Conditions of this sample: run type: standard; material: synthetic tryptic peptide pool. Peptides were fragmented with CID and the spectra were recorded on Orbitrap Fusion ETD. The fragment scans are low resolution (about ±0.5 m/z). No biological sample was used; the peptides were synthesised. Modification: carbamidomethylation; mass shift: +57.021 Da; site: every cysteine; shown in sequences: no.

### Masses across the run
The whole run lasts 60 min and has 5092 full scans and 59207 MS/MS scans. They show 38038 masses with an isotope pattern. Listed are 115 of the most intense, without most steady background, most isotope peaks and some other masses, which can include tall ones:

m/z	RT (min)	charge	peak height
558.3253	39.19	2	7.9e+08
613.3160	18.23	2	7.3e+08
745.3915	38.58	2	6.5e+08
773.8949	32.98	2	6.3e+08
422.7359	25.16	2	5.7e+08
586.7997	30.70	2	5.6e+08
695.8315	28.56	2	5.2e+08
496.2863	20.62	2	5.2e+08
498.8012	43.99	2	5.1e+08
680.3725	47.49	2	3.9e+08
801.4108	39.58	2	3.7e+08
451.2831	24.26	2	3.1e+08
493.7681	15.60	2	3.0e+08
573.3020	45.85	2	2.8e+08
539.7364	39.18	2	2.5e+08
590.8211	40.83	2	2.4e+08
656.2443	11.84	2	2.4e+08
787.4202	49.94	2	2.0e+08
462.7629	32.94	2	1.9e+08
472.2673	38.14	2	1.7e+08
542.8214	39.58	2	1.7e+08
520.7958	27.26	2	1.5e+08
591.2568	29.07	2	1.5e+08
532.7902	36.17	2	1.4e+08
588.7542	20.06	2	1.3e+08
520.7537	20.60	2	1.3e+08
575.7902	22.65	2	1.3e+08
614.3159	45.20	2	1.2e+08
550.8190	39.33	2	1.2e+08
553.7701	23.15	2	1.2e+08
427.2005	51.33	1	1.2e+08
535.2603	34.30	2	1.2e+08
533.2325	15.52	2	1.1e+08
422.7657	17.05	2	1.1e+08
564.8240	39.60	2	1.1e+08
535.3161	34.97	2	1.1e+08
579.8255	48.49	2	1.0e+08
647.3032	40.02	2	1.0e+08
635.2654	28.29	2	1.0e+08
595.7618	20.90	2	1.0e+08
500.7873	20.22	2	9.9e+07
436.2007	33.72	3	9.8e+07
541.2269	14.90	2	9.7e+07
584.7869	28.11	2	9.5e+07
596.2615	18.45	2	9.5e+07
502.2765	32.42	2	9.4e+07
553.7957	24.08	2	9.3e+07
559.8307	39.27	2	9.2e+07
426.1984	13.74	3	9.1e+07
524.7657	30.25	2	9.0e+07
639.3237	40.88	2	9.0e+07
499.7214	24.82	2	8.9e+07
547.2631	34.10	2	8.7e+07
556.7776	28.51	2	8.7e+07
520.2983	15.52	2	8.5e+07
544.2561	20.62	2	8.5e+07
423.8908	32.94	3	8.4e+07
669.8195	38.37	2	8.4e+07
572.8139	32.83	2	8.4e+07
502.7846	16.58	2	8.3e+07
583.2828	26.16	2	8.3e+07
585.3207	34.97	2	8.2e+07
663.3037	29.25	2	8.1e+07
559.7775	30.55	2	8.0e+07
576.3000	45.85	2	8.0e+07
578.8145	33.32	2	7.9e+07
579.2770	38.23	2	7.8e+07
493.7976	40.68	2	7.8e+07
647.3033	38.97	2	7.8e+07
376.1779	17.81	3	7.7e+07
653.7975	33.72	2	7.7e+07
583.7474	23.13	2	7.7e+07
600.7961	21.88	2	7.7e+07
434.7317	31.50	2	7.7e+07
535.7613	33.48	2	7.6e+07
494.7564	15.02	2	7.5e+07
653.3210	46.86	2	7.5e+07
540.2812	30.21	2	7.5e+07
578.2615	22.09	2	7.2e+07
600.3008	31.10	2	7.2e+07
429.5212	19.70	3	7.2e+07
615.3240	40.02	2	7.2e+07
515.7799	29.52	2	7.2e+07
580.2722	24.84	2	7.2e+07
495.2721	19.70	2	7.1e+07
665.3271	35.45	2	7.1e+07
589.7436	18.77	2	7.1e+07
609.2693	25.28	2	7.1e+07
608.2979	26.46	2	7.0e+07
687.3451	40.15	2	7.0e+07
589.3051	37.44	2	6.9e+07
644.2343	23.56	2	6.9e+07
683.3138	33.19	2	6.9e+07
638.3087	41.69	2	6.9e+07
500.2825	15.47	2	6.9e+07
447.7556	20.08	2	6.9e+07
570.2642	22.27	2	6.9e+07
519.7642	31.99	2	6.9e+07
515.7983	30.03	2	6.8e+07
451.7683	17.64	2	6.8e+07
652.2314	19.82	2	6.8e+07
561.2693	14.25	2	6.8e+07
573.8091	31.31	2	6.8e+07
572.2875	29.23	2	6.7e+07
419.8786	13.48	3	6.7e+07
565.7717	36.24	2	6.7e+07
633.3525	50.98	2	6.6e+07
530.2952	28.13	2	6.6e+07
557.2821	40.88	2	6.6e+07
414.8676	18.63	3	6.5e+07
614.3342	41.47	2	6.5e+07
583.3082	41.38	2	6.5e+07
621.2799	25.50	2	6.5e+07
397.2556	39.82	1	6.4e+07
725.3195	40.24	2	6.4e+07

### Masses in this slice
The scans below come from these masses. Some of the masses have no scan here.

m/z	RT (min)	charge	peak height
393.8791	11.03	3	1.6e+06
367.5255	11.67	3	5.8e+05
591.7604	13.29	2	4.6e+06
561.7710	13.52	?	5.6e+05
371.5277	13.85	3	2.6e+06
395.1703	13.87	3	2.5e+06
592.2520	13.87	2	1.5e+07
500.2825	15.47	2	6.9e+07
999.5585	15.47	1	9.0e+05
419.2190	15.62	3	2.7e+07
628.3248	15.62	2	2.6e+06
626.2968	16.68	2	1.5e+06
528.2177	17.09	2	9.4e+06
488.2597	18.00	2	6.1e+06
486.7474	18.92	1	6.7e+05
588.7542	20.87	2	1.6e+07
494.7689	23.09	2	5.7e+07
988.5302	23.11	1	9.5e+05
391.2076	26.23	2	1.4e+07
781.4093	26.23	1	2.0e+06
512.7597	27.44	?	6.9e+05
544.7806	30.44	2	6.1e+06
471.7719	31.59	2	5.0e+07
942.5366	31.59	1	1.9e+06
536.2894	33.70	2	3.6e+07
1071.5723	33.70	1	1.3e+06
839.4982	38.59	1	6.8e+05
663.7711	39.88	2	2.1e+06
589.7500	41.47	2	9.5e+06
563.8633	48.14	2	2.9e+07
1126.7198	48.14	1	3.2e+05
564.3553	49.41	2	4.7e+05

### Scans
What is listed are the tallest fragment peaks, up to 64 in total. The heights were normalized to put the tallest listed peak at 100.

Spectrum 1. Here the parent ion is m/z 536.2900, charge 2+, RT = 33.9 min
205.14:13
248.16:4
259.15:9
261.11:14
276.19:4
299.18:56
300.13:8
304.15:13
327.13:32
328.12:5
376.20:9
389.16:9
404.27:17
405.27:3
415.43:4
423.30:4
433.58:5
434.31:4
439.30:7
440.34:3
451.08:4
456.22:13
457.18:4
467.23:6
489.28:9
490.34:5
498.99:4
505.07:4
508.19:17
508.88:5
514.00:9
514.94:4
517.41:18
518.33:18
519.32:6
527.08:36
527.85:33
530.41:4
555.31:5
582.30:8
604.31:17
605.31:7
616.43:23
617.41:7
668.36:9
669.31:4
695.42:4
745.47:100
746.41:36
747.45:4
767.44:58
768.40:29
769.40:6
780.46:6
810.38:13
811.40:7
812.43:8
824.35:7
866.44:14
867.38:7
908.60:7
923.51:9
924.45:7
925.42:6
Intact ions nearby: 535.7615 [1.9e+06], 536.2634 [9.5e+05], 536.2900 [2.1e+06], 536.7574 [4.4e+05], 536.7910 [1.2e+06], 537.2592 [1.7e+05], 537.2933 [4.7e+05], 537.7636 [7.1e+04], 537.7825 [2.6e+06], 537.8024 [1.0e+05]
First choice: YYEVLGVTK, probability 99%
Explained peaks: y2 = 248.16 | y5^2 = 259.15 | a2 = 299.18 | b2 = 327.13 | y4 = 404.27 | y4 13C = 405.27 | b3 = 456.22 | b3 13C = 457.18 | y5 = 517.41 | precursor-H2O^2 = 527.08 | b4 = 555.31 | y6 = 616.43 | y6 13C = 617.41 | b5 = 668.36 | b5 13C = 669.31 | y7 = 745.47 | y7 13C = 746.41 | b7 = 824.35 | y8 = 908.60

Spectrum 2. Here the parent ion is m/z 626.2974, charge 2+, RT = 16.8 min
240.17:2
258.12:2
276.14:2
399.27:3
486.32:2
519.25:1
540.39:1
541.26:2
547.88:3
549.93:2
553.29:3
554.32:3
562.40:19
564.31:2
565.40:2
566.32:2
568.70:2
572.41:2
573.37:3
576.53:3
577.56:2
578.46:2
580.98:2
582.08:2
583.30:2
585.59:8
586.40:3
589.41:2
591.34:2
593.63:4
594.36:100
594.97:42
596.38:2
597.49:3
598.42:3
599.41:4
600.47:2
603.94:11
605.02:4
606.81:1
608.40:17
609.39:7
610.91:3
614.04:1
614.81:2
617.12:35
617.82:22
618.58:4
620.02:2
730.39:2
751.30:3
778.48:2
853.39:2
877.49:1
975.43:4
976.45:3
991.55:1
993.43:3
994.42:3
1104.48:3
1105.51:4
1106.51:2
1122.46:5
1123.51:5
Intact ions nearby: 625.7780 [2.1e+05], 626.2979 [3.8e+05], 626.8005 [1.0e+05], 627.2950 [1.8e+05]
First choice: no confident match

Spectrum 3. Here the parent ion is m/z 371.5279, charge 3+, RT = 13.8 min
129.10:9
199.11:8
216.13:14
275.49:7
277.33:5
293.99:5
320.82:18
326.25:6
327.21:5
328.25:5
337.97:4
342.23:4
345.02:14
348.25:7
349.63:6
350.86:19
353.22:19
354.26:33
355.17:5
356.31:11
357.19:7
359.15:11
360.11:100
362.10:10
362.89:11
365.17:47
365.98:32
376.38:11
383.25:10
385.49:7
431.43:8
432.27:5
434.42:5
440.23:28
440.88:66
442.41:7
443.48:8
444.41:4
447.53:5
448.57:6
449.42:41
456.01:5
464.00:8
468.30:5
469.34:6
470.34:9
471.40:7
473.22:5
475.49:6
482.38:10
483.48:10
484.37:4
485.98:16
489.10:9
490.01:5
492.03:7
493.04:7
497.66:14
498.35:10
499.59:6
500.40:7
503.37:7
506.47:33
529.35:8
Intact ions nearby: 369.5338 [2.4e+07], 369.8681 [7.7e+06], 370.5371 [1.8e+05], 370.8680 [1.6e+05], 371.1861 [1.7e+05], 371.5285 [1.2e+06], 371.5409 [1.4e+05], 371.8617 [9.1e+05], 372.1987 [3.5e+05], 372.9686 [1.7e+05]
First choice: TNQESAVHVK, probability 99%
Explained peaks: y1-H2O = 129.10 | b2-NH3 = 199.11 | b2 = 216.13 | y6^2 = 320.82 | y3 = 383.25 | y8^2 = 449.42 | b4 = 473.22 | y4 = 482.38 | y9^2 = 506.47

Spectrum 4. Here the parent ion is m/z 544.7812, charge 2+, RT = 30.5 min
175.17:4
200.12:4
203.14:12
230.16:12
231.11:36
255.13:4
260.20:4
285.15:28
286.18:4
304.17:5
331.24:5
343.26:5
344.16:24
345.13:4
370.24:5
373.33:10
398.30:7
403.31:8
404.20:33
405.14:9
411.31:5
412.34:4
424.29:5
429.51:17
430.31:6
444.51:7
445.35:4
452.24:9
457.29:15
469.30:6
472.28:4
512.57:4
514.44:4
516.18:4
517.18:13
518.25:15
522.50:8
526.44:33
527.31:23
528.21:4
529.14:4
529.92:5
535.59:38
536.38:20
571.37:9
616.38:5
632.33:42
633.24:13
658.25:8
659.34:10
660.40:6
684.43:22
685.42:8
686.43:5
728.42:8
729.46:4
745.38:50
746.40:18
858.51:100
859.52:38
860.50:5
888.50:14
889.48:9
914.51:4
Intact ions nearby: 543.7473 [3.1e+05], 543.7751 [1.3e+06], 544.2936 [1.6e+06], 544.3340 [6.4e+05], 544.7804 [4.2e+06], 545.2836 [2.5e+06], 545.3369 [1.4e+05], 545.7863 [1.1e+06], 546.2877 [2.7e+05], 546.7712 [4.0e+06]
First choice: TELLNDVER, probability 99%
Explained peaks: y1 = 175.17 | a2 = 203.14 | b2 = 231.11 | y2 = 304.17 | b3 = 344.16 | y6^2 = 373.33 | y3 = 403.31 | b4 = 457.29 | y4 = 518.25 | precursor-H2O^2 = 535.59 | b5 = 571.37 | y5 = 632.33 | y5 13C = 633.24 | y6-NH3 = 728.42 | y6-NH3 13C = 729.46 | y6 = 745.38 | y6 13C = 746.40 | y7 = 858.51 | y7 13C = 859.52 | b8 = 914.51

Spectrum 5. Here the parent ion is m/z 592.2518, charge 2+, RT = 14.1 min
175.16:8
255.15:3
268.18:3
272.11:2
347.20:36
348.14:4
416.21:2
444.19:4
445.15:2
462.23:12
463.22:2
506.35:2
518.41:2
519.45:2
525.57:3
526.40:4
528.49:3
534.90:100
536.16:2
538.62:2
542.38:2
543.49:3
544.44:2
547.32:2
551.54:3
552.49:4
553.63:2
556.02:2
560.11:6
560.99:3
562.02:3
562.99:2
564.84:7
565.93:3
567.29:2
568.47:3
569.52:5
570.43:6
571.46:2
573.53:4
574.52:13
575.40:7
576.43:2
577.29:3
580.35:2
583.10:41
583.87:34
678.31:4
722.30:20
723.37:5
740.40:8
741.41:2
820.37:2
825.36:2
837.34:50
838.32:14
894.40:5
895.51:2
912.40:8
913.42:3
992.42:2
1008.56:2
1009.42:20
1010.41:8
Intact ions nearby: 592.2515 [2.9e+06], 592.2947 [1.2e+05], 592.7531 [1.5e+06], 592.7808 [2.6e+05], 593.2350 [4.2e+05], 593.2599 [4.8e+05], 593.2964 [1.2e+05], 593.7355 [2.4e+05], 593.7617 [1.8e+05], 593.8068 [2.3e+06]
First choice: DRSFSEN[Deamidated]GDR, probability 99%
Explained peaks: y1 = 175.16 | b2-NH3 = 255.15 | y3 = 347.20 | y4-H2O = 444.19 | y4 = 462.23 | y4 13C = 463.22 | b4 = 506.35 | y9^2 = 534.90 | precursor-H2O^2 = 583.10 | y6 = 678.31 | b6 = 722.30 | b6 13C = 723.37 | b7-NH3 = 820.37 | y7 = 825.36 | b7 = 837.34 | b7 13C = 838.32 | y8 = 912.40 | y8 13C = 913.42 | b9-NH3 = 992.42 | b9 = 1009.42 | b9 13C = 1010.41

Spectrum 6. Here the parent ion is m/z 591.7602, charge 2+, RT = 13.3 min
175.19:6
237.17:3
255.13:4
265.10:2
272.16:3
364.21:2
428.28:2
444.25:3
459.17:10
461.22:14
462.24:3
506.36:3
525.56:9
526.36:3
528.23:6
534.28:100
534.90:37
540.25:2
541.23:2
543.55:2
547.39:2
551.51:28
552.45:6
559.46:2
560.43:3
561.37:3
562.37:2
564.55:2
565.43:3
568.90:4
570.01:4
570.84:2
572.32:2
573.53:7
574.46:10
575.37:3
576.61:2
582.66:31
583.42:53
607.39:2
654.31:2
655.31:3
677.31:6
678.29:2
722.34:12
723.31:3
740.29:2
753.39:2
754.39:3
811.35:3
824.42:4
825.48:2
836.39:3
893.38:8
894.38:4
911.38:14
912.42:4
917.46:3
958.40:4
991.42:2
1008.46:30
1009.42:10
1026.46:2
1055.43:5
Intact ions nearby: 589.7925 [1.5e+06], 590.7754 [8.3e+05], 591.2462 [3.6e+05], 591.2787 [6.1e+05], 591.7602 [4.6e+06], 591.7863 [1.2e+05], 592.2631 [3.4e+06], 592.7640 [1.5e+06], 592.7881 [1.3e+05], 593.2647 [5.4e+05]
Compared with scan 5, the neutral mass is about 0.98 Da lighter. The peaks in common include scan 5's b4, b6 and y1.
First choice: DRSFSENGDR, probability 99%
Explained peaks: y1 = 175.19 | b2-NH3 = 255.13 | y4-NH3 = 444.25 | y4 = 461.22 | y4 13C = 462.24 | b4 = 506.36 | y9-H2O^2 = 525.56 | y9^2 = 534.28 | precursor-H2O^2 = 582.66 | y6 = 677.31 | y6 13C = 678.29 | b6 = 722.34 | b6 13C = 723.31 | y7 = 824.42 | y7 13C = 825.48 | b7 = 836.39 | b8 = 893.38 | y8 = 911.38 | y8 13C = 912.42 | b9-NH3 = 991.42 | b9 = 1008.46 | b9 13C = 1009.42

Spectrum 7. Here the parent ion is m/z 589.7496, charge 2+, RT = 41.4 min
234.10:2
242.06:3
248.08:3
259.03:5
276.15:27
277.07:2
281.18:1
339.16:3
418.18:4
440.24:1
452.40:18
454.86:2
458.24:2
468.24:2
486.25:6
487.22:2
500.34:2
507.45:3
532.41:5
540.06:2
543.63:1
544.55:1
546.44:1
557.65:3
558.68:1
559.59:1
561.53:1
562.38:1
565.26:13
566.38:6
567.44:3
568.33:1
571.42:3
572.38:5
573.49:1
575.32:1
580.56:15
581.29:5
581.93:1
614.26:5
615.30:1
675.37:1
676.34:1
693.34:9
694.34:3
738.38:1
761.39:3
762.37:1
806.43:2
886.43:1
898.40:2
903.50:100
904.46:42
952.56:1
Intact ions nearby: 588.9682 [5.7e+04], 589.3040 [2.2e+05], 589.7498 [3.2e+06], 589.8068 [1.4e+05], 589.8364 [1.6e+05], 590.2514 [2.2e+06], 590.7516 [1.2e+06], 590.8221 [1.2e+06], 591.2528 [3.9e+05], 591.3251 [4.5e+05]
First choice: DCPLQFHDF, probability 99%
Explained peaks: a2 = 248.08 | b2 = 276.15 | y3 = 418.18 | y7^2 = 452.40 | b4 = 486.25 | b4 13C = 487.22 | y8^2 = 532.41 | y4 = 565.26 | y4 13C = 566.38 | precursor-H2O^2 = 580.56 | b5 = 614.26 | b5 13C = 615.30 | y5 = 693.34 | y5 13C = 694.34 | b6 = 761.39 | b6 13C = 762.37 | y6 = 806.43 | y7 = 903.50 | y7 13C = 904.46

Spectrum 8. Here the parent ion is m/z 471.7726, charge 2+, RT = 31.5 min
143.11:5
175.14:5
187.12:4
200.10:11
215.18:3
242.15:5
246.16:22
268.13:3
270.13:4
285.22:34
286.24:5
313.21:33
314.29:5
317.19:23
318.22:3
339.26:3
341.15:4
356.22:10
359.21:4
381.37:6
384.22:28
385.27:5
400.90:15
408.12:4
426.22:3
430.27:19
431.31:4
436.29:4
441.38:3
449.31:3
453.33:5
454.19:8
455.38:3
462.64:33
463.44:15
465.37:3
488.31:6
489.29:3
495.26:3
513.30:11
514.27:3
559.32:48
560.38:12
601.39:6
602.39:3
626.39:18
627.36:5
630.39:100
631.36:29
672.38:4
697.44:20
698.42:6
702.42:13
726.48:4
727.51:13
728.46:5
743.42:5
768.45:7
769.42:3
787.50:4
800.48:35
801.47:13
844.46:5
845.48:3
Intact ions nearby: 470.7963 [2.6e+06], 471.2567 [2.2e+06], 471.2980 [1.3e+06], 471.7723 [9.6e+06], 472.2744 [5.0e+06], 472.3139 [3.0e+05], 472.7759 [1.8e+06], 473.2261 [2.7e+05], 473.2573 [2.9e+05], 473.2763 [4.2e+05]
First choice: AAGLAELAAR, probability 99%
Explained peaks: b2 = 143.11 | y1 = 175.14 | b3 = 200.10 | y2 = 246.16 | a4 = 285.22 | b4 = 313.21 | y3 = 317.19 | a5 = 356.22 | b5 = 384.22 | b5 13C = 385.27 | y8^2 = 400.90 | y4 = 430.27 | y4 13C = 431.31 | y9^2 = 436.29 | precursor-H2O^2 = 462.64 | b6-H2O = 495.26 | b6 = 513.30 | b6 13C = 514.27 | y5 = 559.32 | y5 13C = 560.38 | b7 = 626.39 | b7 13C = 627.36 | y6 = 630.39 | y6 13C = 631.36 | b8 = 697.44 | b8 13C = 698.42 | y7-NH3 = 726.48 | y7 = 743.42 | b9 = 768.45 | b9 13C = 769.42 | y8 = 800.48 | y8 13C = 801.47

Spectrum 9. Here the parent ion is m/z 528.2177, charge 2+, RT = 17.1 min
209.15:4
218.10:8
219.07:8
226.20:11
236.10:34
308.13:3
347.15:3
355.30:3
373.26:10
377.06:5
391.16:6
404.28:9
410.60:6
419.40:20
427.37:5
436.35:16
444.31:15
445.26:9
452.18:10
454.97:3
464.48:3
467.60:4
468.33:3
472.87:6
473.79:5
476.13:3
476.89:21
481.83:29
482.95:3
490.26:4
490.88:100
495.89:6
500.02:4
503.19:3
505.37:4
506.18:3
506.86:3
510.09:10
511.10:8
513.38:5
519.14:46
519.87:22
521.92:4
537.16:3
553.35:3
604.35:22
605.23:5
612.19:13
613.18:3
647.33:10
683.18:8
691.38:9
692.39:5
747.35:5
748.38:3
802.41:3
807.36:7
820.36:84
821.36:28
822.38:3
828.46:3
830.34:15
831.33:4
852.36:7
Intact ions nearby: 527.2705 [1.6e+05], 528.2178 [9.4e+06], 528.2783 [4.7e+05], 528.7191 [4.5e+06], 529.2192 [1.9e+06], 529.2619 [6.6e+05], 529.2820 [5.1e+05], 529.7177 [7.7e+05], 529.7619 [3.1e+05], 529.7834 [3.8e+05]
First choice: KPFACSECG, probability 99%
Explained peaks: b2-NH3 = 209.15 | y2-H2O = 218.10 | b2 = 226.20 | y2 = 236.10 | y3-H2O = 347.15 | b3-H2O = 355.30 | b3 = 373.26 | b4 = 444.31 | y4 = 452.18 | b8^2 = 490.88 | precursor-H2O^2 = 519.14 | b5 = 604.35 | b5 13C = 605.23 | y5 = 612.19 | y5 13C = 613.18 | y6 = 683.18 | b6 = 691.38 | b6 13C = 692.39 | b7-H2O = 802.41 | b7 = 820.36 | b7 13C = 821.36 | y7 = 830.34 | y7 13C = 831.33

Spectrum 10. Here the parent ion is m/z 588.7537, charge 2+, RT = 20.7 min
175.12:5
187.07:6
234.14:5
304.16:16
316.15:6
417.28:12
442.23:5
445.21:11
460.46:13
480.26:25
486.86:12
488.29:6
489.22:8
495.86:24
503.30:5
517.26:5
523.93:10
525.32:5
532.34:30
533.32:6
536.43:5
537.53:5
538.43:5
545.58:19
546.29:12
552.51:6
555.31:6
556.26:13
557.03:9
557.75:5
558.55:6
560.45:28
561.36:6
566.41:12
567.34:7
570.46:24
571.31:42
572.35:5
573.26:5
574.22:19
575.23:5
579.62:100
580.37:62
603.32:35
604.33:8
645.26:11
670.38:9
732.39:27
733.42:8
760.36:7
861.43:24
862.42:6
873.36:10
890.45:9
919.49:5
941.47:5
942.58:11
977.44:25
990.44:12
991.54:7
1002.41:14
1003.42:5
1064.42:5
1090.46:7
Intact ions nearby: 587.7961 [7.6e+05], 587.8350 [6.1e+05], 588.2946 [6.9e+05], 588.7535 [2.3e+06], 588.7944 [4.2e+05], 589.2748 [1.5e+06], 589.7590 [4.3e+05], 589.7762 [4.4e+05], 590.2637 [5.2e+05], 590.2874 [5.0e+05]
First choice: GEEEEADLER, probability 99%
Explained peaks: y1 = 175.12 | b2 = 187.07 | y2 = 304.16 | b3 = 316.15 | y3 = 417.28 | b4 = 445.21 | y8-H2O^2 = 486.86 | y8^2 = 495.86 | y4 = 532.34 | y4 13C = 533.32 | b5-H2O = 556.26 | y9^2 = 560.45 | b5 = 574.22 | b5 13C = 575.23 | precursor-H2O^2 = 579.62 | y5 = 603.32 | y5 13C = 604.33 | b6 = 645.26 | y6 = 732.39 | y6 13C = 733.42 | b7 = 760.36 | y7 = 861.43 | y7 13C = 862.42 | b8 = 873.36 | y8 = 990.44 | y8 13C = 991.54 | b9 = 1002.41 | b9 13C = 1003.42

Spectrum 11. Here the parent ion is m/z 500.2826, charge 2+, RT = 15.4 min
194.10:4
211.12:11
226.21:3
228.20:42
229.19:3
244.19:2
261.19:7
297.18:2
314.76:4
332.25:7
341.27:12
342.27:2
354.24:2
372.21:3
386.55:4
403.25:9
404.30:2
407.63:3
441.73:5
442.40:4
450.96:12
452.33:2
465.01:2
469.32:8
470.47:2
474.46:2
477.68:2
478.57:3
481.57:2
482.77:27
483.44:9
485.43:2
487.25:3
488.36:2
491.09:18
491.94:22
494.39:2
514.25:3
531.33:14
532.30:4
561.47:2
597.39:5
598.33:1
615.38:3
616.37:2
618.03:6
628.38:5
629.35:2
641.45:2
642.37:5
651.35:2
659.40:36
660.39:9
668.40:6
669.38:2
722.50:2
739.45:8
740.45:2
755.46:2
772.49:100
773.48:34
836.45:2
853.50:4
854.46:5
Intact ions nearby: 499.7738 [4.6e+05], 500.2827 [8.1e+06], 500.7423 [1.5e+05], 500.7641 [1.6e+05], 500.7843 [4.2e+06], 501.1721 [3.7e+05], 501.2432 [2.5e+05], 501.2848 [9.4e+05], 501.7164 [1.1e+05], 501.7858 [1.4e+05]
First choice: VQIQQAANK, probability 99%
Explained peaks: b2-NH3 = 211.12 | b2 = 228.20 | y2 = 261.19 | y3 = 332.25 | b3 = 341.27 | y4 = 403.25 | y4 13C = 404.30 | y8^2 = 450.96 | b4 = 469.32 | b4 13C = 470.47 | precursor-H2O^2 = 491.09 | y5-NH3 = 514.25 | y5 = 531.33 | y5 13C = 532.30 | b5 = 597.39 | b5 13C = 598.33 | y6-NH3 = 642.37 | b6-NH3 = 651.35 | y6 = 659.40 | y6 13C = 660.39 | b6 = 668.40 | b6 13C = 669.38 | b7 = 739.45 | b7 13C = 740.45 | y7-NH3 = 755.46 | y7 = 772.49 | y7 13C = 773.48 | b8-NH3 = 836.45 | b8 = 853.50

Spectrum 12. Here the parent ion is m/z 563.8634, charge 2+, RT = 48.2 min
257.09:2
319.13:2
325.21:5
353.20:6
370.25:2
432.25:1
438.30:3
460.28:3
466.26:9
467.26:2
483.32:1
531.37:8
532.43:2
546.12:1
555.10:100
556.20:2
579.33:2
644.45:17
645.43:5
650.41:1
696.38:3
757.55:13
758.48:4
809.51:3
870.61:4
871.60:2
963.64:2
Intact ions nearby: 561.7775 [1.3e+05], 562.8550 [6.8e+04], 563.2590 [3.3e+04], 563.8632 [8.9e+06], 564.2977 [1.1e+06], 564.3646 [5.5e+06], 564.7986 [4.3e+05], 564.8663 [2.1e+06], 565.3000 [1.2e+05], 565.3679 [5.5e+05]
First choice: QGAIIIASLIK, probability 99%
Explained peaks: b3 = 257.09 | b4-NH3 = 353.20 | b4 = 370.25 | y4 = 460.28 | b5-NH3 = 466.26 | b5-NH3 13C = 467.26 | b5 = 483.32 | y5 = 531.37 | y5 13C = 532.43 | precursor-H2O^2 = 555.10 | b6-NH3 = 579.33 | y6 = 644.45 | y6 13C = 645.43 | b7-NH3 = 650.41 | y7 = 757.55 | y7 13C = 758.48 | y8 = 870.61 | y8 13C = 871.60 | b10-NH3 = 963.64

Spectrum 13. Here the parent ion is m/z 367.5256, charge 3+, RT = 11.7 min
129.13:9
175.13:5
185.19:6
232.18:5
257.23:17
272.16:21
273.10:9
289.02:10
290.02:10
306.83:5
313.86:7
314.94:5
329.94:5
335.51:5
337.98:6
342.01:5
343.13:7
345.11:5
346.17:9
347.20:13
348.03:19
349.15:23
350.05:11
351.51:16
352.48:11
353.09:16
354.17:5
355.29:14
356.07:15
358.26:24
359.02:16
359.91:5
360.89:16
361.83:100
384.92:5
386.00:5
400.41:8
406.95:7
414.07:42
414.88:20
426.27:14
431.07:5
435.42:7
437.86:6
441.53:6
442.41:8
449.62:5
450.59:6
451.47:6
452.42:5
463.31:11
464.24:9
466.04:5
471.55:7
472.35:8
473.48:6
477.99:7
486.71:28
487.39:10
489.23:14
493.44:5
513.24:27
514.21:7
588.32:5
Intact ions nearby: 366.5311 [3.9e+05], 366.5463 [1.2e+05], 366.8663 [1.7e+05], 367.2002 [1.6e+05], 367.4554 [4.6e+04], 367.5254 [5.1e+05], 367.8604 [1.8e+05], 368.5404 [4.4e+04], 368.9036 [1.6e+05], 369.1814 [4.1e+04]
First choice: KCSLVSGHGR, probability 99%
Explained peaks: y1 = 175.13 | y2 = 232.18 | y5^2 = 257.23 | b2 = 289.02 | precursor-H2O^3 = 361.83 | y4 = 426.27 | y9^2 = 486.71 | b4 = 489.23 | y5 = 513.24 | y5 13C = 514.21 | b5 = 588.32

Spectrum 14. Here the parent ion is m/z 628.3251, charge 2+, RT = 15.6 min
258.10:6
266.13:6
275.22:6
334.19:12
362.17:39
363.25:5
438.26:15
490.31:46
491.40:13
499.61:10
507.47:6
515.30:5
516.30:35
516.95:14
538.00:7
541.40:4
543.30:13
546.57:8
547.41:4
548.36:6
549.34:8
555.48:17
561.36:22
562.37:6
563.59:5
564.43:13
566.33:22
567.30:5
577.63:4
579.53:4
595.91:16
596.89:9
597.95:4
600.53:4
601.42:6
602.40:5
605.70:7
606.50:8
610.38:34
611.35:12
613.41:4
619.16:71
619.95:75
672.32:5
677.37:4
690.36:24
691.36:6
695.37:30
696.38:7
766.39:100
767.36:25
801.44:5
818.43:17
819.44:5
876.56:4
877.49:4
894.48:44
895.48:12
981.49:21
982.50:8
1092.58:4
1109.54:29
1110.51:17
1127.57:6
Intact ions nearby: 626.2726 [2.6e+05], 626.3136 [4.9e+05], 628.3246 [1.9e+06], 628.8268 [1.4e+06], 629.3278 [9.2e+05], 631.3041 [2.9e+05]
First choice: [Gln->pyro-Glu]-QLHKAEQYQK, probability 99%
Explained peaks: y2-NH3 = 258.10 | y2 = 275.22 | a3 = 334.19 | b3 = 362.17 | b3 13C = 363.25 | y3 = 438.26 | b4 = 490.31 | b4 13C = 491.40 | y8^2 = 516.30 | b5-H2O = 543.30 | y4-H2O = 548.36 | y4-NH3 = 549.34 | b9^2 = 555.48 | b5 = 561.36 | b5 13C = 562.37 | y4 = 566.33 | y4 13C = 567.30 | precursor-H2O^2 = 619.16 | b6-H2O = 672.32 | y5-H2O = 677.37 | b6 = 690.36 | b6 13C = 691.36 | y5 = 695.37 | y5 13C = 696.38 | y6 = 766.39 | y6 13C = 767.36 | b7-NH3 = 801.44 | b7 = 818.43 | b7 13C = 819.44 | y7-H2O = 876.56 | y7-NH3 = 877.49 | y7 = 894.48 | y7 13C = 895.48 | b8 = 981.49 | b8 13C = 982.50 | b9-NH3 = 1092.58 | b9 = 1109.54 | b9 13C = 1110.51 | y9-NH3 = 1127.57

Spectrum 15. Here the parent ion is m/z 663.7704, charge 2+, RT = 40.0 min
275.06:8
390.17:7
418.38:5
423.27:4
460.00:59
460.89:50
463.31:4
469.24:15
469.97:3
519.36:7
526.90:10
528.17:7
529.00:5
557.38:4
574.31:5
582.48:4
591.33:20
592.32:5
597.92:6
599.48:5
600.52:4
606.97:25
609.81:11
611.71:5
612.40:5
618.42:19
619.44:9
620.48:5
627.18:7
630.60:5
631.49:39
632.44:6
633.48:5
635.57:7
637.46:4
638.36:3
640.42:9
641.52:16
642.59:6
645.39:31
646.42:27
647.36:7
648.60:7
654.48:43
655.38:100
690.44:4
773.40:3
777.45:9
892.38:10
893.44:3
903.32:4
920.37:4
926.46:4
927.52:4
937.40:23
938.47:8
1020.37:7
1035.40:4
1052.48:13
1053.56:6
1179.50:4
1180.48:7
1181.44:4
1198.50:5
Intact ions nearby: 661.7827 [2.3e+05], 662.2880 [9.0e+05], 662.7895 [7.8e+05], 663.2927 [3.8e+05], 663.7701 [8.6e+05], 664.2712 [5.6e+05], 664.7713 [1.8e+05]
First choice: NCDCSVRQCK, probability 99%
Explained peaks: b2 = 275.06 | b3 = 390.17 | y7^2 = 469.24 | y8^2 = 526.90 | y4-NH3 = 574.31 | y4 = 591.33 | y4 13C = 592.32 | y9^2 = 606.97 | precursor-H2O^2 = 654.48 | y5 = 690.44 | y6 = 777.45 | b7 = 892.38 | b7 13C = 893.44 | y7-NH3 = 920.37 | y7 = 937.40 | y7 13C = 938.47 | b8 = 1020.37 | y8-NH3 = 1035.40 | y8 = 1052.48 | y8 13C = 1053.56 | b9 = 1180.48 | b9 13C = 1181.44

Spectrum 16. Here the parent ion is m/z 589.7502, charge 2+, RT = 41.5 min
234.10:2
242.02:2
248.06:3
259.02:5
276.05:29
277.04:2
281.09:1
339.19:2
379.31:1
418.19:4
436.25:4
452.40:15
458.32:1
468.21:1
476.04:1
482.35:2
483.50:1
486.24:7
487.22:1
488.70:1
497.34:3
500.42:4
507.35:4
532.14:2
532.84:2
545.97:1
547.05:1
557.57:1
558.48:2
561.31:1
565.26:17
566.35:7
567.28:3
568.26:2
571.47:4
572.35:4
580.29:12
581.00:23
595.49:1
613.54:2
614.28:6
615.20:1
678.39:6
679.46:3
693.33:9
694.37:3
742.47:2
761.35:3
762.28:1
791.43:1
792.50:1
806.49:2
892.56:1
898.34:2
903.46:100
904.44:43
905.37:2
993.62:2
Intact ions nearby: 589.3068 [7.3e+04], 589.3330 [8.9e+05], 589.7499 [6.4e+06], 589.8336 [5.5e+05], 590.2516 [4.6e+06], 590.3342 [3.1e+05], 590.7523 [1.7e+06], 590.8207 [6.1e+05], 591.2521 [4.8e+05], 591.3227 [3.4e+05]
The same precursor as scan 7 and at about the same time. The peaks in common include that scan's b5, b6, y3, y4, y5, y6, y7 and y7^2.
First choice: DCPLQFHDF, probability 99%
Explained peaks: a2 = 248.06 | b2-NH3 = 259.02 | b2 = 276.05 | y3 = 418.19 | y7^2 = 452.40 | b4 = 486.24 | b4 13C = 487.22 | y4 = 565.26 | y4 13C = 566.35 | precursor-H2O^2 = 581.00 | b5 = 614.28 | b5 13C = 615.20 | y5 = 693.33 | y5 13C = 694.37 | b6 = 761.35 | b6 13C = 762.28 | y6 = 806.49 | y7 = 903.46 | y7 13C = 904.44

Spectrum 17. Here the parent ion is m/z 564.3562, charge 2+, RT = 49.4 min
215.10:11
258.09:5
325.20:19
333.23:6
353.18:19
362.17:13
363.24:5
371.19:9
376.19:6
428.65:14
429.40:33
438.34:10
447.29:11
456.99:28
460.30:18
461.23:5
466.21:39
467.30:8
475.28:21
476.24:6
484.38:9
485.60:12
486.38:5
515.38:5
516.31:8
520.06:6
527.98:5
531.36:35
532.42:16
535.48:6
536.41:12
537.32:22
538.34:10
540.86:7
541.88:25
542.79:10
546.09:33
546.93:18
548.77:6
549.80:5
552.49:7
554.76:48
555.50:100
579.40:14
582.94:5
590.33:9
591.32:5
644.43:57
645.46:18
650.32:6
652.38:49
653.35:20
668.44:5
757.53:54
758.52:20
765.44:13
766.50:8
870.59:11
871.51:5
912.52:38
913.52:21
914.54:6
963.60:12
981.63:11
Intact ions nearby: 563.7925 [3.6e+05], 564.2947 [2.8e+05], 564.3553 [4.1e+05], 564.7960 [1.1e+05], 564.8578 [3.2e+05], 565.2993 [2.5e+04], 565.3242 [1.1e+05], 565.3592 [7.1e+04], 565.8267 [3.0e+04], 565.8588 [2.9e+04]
Relative to scan 12, this peptide measures about 0.99 Da heavier. Shared peaks include that scan's y4, y5, y6, y7 and y8.
First choice: Q[Deamidated]GAIIIASLIK, probability 99%
Explained peaks: b3 = 258.09 | b4-H2O = 353.18 | b4 = 371.19 | y4 = 460.30 | y4 13C = 461.23 | b5-H2O = 466.21 | b5 = 484.38 | y5 = 531.36 | y5 13C = 532.42 | precursor-H2O^2 = 555.50 | b6-H2O = 579.40 | y6 = 644.43 | y6 13C = 645.46 | b7-H2O = 650.32 | b7 = 668.44 | y7 = 757.53 | y7 13C = 758.52 | y8 = 870.59 | y8 13C = 871.51 | b10-H2O = 963.60 | b10 = 981.63

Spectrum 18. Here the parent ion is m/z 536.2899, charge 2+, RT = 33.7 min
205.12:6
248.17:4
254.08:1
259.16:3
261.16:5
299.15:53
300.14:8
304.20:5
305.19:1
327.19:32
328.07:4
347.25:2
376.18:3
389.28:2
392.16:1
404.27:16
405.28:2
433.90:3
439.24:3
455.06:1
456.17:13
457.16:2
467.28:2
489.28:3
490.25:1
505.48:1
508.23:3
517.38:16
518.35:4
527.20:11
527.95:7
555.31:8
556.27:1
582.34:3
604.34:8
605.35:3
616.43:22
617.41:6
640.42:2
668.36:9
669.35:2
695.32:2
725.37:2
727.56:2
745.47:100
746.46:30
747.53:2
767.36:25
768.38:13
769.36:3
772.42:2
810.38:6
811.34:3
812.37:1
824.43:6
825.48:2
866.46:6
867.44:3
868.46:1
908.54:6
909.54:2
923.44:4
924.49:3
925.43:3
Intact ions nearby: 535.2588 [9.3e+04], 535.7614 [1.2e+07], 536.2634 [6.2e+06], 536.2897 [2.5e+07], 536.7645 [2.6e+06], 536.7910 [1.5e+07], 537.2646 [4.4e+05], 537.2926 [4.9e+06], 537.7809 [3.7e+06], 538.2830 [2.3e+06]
Same precursor as scan 1 and at about the same time. Recurring here: scan 1's b7, y2, y4, y5, y5^2, y6, y7 and y8.
First choice: YYEVLGVTK, probability 99%
Explained peaks: y2 = 248.17 | y5^2 = 259.16 | a2 = 299.15 | b2 = 327.19 | y3 = 347.25 | y4 = 404.27 | y4 13C = 405.28 | b3 = 456.17 | b3 13C = 457.16 | y5 = 517.38 | y5 13C = 518.35 | b4 = 555.31 | b4 13C = 556.27 | y6 = 616.43 | y6 13C = 617.41 | b5 = 668.36 | b5 13C = 669.35 | b6 = 725.37 | y7 = 745.47 | y7 13C = 746.46 | b7 = 824.43 | b7 13C = 825.48 | y8 = 908.54 | y8 13C = 909.54 | b8 = 925.43

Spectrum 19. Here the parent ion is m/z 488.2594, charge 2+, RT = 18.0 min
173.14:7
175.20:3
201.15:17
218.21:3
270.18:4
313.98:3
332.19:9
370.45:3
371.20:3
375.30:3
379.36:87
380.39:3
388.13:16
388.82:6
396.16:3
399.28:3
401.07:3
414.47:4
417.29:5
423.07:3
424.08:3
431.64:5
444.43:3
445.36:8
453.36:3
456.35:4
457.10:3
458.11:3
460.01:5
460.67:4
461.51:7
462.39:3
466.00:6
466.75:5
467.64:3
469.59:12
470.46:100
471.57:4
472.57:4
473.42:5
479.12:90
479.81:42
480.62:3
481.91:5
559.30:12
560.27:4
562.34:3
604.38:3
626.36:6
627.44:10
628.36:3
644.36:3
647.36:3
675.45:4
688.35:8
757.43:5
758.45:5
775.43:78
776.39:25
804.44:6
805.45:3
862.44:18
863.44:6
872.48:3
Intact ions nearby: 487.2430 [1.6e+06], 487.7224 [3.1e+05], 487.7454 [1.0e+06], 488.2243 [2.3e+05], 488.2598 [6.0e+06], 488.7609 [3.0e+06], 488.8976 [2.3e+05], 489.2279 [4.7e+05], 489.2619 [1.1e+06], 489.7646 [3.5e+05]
First choice: LSSENLNAK, probability 99%
Explained peaks: a2 = 173.14 | b2 = 201.15 | y2 = 218.21 | b3-H2O = 270.18 | y3 = 332.19 | y7-H2O^2 = 379.36 | y7^2 = 388.13 | b4-H2O = 399.28 | b4 = 417.29 | y4 = 445.36 | precursor-H2O^2 = 479.12 | y5 = 559.30 | y5 13C = 560.27 | b6-H2O = 626.36 | b6-NH3 = 627.44 | b6-NH3 13C = 628.36 | b6 = 644.36 | y6 = 688.35 | y7-H2O = 757.43 | y7 = 775.43 | y7 13C = 776.39 | y8 = 862.44 | y8 13C = 863.44

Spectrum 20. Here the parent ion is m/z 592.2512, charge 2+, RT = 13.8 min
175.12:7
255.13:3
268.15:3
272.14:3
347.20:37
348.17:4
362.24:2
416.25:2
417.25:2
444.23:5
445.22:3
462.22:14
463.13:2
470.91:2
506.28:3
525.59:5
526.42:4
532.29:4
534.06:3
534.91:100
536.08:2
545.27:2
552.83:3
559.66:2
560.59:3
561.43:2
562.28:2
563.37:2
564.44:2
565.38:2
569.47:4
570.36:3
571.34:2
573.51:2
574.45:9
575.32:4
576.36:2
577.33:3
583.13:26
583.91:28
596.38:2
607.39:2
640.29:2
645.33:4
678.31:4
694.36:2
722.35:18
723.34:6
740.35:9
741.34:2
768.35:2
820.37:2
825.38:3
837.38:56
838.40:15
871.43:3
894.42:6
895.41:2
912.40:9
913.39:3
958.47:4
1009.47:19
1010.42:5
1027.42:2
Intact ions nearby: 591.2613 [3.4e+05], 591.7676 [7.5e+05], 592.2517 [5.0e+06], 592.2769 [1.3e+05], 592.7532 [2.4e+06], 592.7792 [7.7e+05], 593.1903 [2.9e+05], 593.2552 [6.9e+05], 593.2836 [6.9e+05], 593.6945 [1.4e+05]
The same precursor as scan 5 and at about the same time. Recurring here: scan 5's b9, y1, y3, y4, y6, y7, y8 and y9^2.
First choice: DRSFSEN[Deamidated]GDR, probability 99%
Explained peaks: y1 = 175.12 | b2-NH3 = 255.13 | y3 = 347.20 | y4-H2O = 444.23 | y4 = 462.22 | y4 13C = 463.13 | b4 = 506.28 | y9^2 = 534.91 | precursor-H2O^2 = 583.13 | y6 = 678.31 | b6 = 722.35 | b6 13C = 723.34 | b7-NH3 = 820.37 | y7 = 825.38 | b7 = 837.38 | b7 13C = 838.40 | y8 = 912.40 | y8 13C = 913.39 | b9 = 1009.47 | b9 13C = 1010.42

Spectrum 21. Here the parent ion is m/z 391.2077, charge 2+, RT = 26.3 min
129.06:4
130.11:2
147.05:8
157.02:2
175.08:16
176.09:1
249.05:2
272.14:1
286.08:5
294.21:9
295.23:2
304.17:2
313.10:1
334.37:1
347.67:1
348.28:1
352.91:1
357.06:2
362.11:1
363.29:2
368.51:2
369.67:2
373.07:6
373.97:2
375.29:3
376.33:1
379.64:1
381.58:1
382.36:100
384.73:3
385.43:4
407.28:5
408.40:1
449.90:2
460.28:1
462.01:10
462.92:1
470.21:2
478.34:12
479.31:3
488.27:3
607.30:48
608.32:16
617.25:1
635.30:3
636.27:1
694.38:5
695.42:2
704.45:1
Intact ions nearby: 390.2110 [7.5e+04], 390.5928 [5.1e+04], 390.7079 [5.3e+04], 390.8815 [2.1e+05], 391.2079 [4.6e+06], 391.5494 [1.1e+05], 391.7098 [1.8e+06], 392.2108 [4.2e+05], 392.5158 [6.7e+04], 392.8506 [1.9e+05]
First choice: SSEALFK, probability 99%
Explained peaks: y1-H2O = 129.06 | a2 or y1 = 147.05 | b2 = 175.08 | b3-H2O = 286.08 | y2 = 294.21 | b3 = 304.17 | b4 = 375.29 | precursor-H2O^2 = 382.36 | y3 = 407.28 | y3 13C = 408.40 | b5-H2O = 470.21 | y4 = 478.34 | y4 13C = 479.31 | b5 = 488.27 | y5 = 607.30 | y5 13C = 608.32 | b6 = 635.30 | b6 13C = 636.27 | y6 = 694.38 | y6 13C = 695.42

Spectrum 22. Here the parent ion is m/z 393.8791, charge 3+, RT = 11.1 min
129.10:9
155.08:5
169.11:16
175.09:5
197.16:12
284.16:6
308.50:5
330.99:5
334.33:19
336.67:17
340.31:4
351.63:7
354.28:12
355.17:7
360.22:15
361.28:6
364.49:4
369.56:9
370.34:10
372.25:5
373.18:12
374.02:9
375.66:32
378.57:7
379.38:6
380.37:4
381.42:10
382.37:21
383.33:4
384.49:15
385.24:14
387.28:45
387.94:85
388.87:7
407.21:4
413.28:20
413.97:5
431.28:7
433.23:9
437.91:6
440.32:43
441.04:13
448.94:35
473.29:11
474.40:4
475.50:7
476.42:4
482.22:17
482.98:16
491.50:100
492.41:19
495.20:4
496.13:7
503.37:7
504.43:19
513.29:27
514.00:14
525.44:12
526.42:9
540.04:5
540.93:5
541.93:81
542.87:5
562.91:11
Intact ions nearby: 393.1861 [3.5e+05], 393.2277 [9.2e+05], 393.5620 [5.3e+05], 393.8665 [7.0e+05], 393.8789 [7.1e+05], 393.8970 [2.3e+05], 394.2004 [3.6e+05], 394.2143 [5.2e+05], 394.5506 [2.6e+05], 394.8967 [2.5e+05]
First choice: VVTPDGHGKNR, probability 95%
Explained peaks: y1 = 175.09 | b8^2 = 382.37 | precursor-H2O^3 = 387.94 | y8^2 = 441.04 | y9^2 = 491.50 | y10^2 = 540.93

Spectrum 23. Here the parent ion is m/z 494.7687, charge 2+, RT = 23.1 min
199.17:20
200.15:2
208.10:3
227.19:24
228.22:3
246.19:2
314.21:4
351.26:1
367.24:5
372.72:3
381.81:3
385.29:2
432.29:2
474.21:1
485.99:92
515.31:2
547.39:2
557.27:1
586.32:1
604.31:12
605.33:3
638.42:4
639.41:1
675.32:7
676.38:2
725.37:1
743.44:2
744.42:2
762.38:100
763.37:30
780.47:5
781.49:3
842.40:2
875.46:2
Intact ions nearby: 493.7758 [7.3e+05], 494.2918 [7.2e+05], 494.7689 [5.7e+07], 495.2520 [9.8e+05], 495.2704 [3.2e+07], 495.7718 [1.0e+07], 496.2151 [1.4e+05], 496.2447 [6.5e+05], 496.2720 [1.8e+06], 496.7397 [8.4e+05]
First choice: LLSAGDGEVK, probability 99%
Explained peaks: a2 = 199.17 | b2 = 227.19 | y2 = 246.19 | b3 = 314.21 | b4-H2O = 367.24 | y8-H2O^2 = 372.72 | y8^2 = 381.81 | b4 = 385.29 | y4 = 432.29 | precursor-H2O^2 = 485.99 | b6 = 557.27 | y6 = 604.31 | y6 13C = 605.33 | y7 = 675.32 | y7 13C = 676.38 | b8-H2O = 725.37 | b8 = 743.44 | y8 = 762.38 | y8 13C = 763.37 | b9 = 842.40

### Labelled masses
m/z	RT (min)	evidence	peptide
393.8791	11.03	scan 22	VVTPDGHGKNR
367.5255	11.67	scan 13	KCSLVSGHGR
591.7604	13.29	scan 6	DRSFSENGDR
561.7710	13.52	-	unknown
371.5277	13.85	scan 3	TNQESAVHVK
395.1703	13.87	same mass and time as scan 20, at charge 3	DRSFSEN[Deamidated]GDR
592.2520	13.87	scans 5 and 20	DRSFSEN[Deamidated]GDR
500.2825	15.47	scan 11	VQIQQAANK
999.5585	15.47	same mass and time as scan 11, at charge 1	VQIQQAANK
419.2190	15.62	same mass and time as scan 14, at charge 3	[Gln->pyro-Glu]-QLHKAEQYQK
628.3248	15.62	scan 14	[Gln->pyro-Glu]-QLHKAEQYQK
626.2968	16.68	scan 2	unknown
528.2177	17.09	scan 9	KPFACSECG
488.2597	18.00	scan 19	LSSENLNAK
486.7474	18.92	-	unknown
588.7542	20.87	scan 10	GEEEEADLER
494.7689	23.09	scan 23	LLSAGDGEVK
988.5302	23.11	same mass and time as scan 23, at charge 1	LLSAGDGEVK
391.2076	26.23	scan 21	SSEALFK
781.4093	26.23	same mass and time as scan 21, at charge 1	SSEALFK
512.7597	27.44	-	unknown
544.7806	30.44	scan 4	TELLNDVER
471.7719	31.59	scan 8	AAGLAELAAR
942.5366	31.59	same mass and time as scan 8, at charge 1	AAGLAELAAR
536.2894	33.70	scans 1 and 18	YYEVLGVTK
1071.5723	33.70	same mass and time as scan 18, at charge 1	YYEVLGVTK
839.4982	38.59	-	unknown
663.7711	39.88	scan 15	NCDCSVRQCK
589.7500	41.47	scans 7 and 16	DCPLQFHDF
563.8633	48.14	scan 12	QGAIIIASLIK
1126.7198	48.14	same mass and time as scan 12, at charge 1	QGAIIIASLIK
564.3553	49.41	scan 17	Q[Deamidated]GAIIIASLIK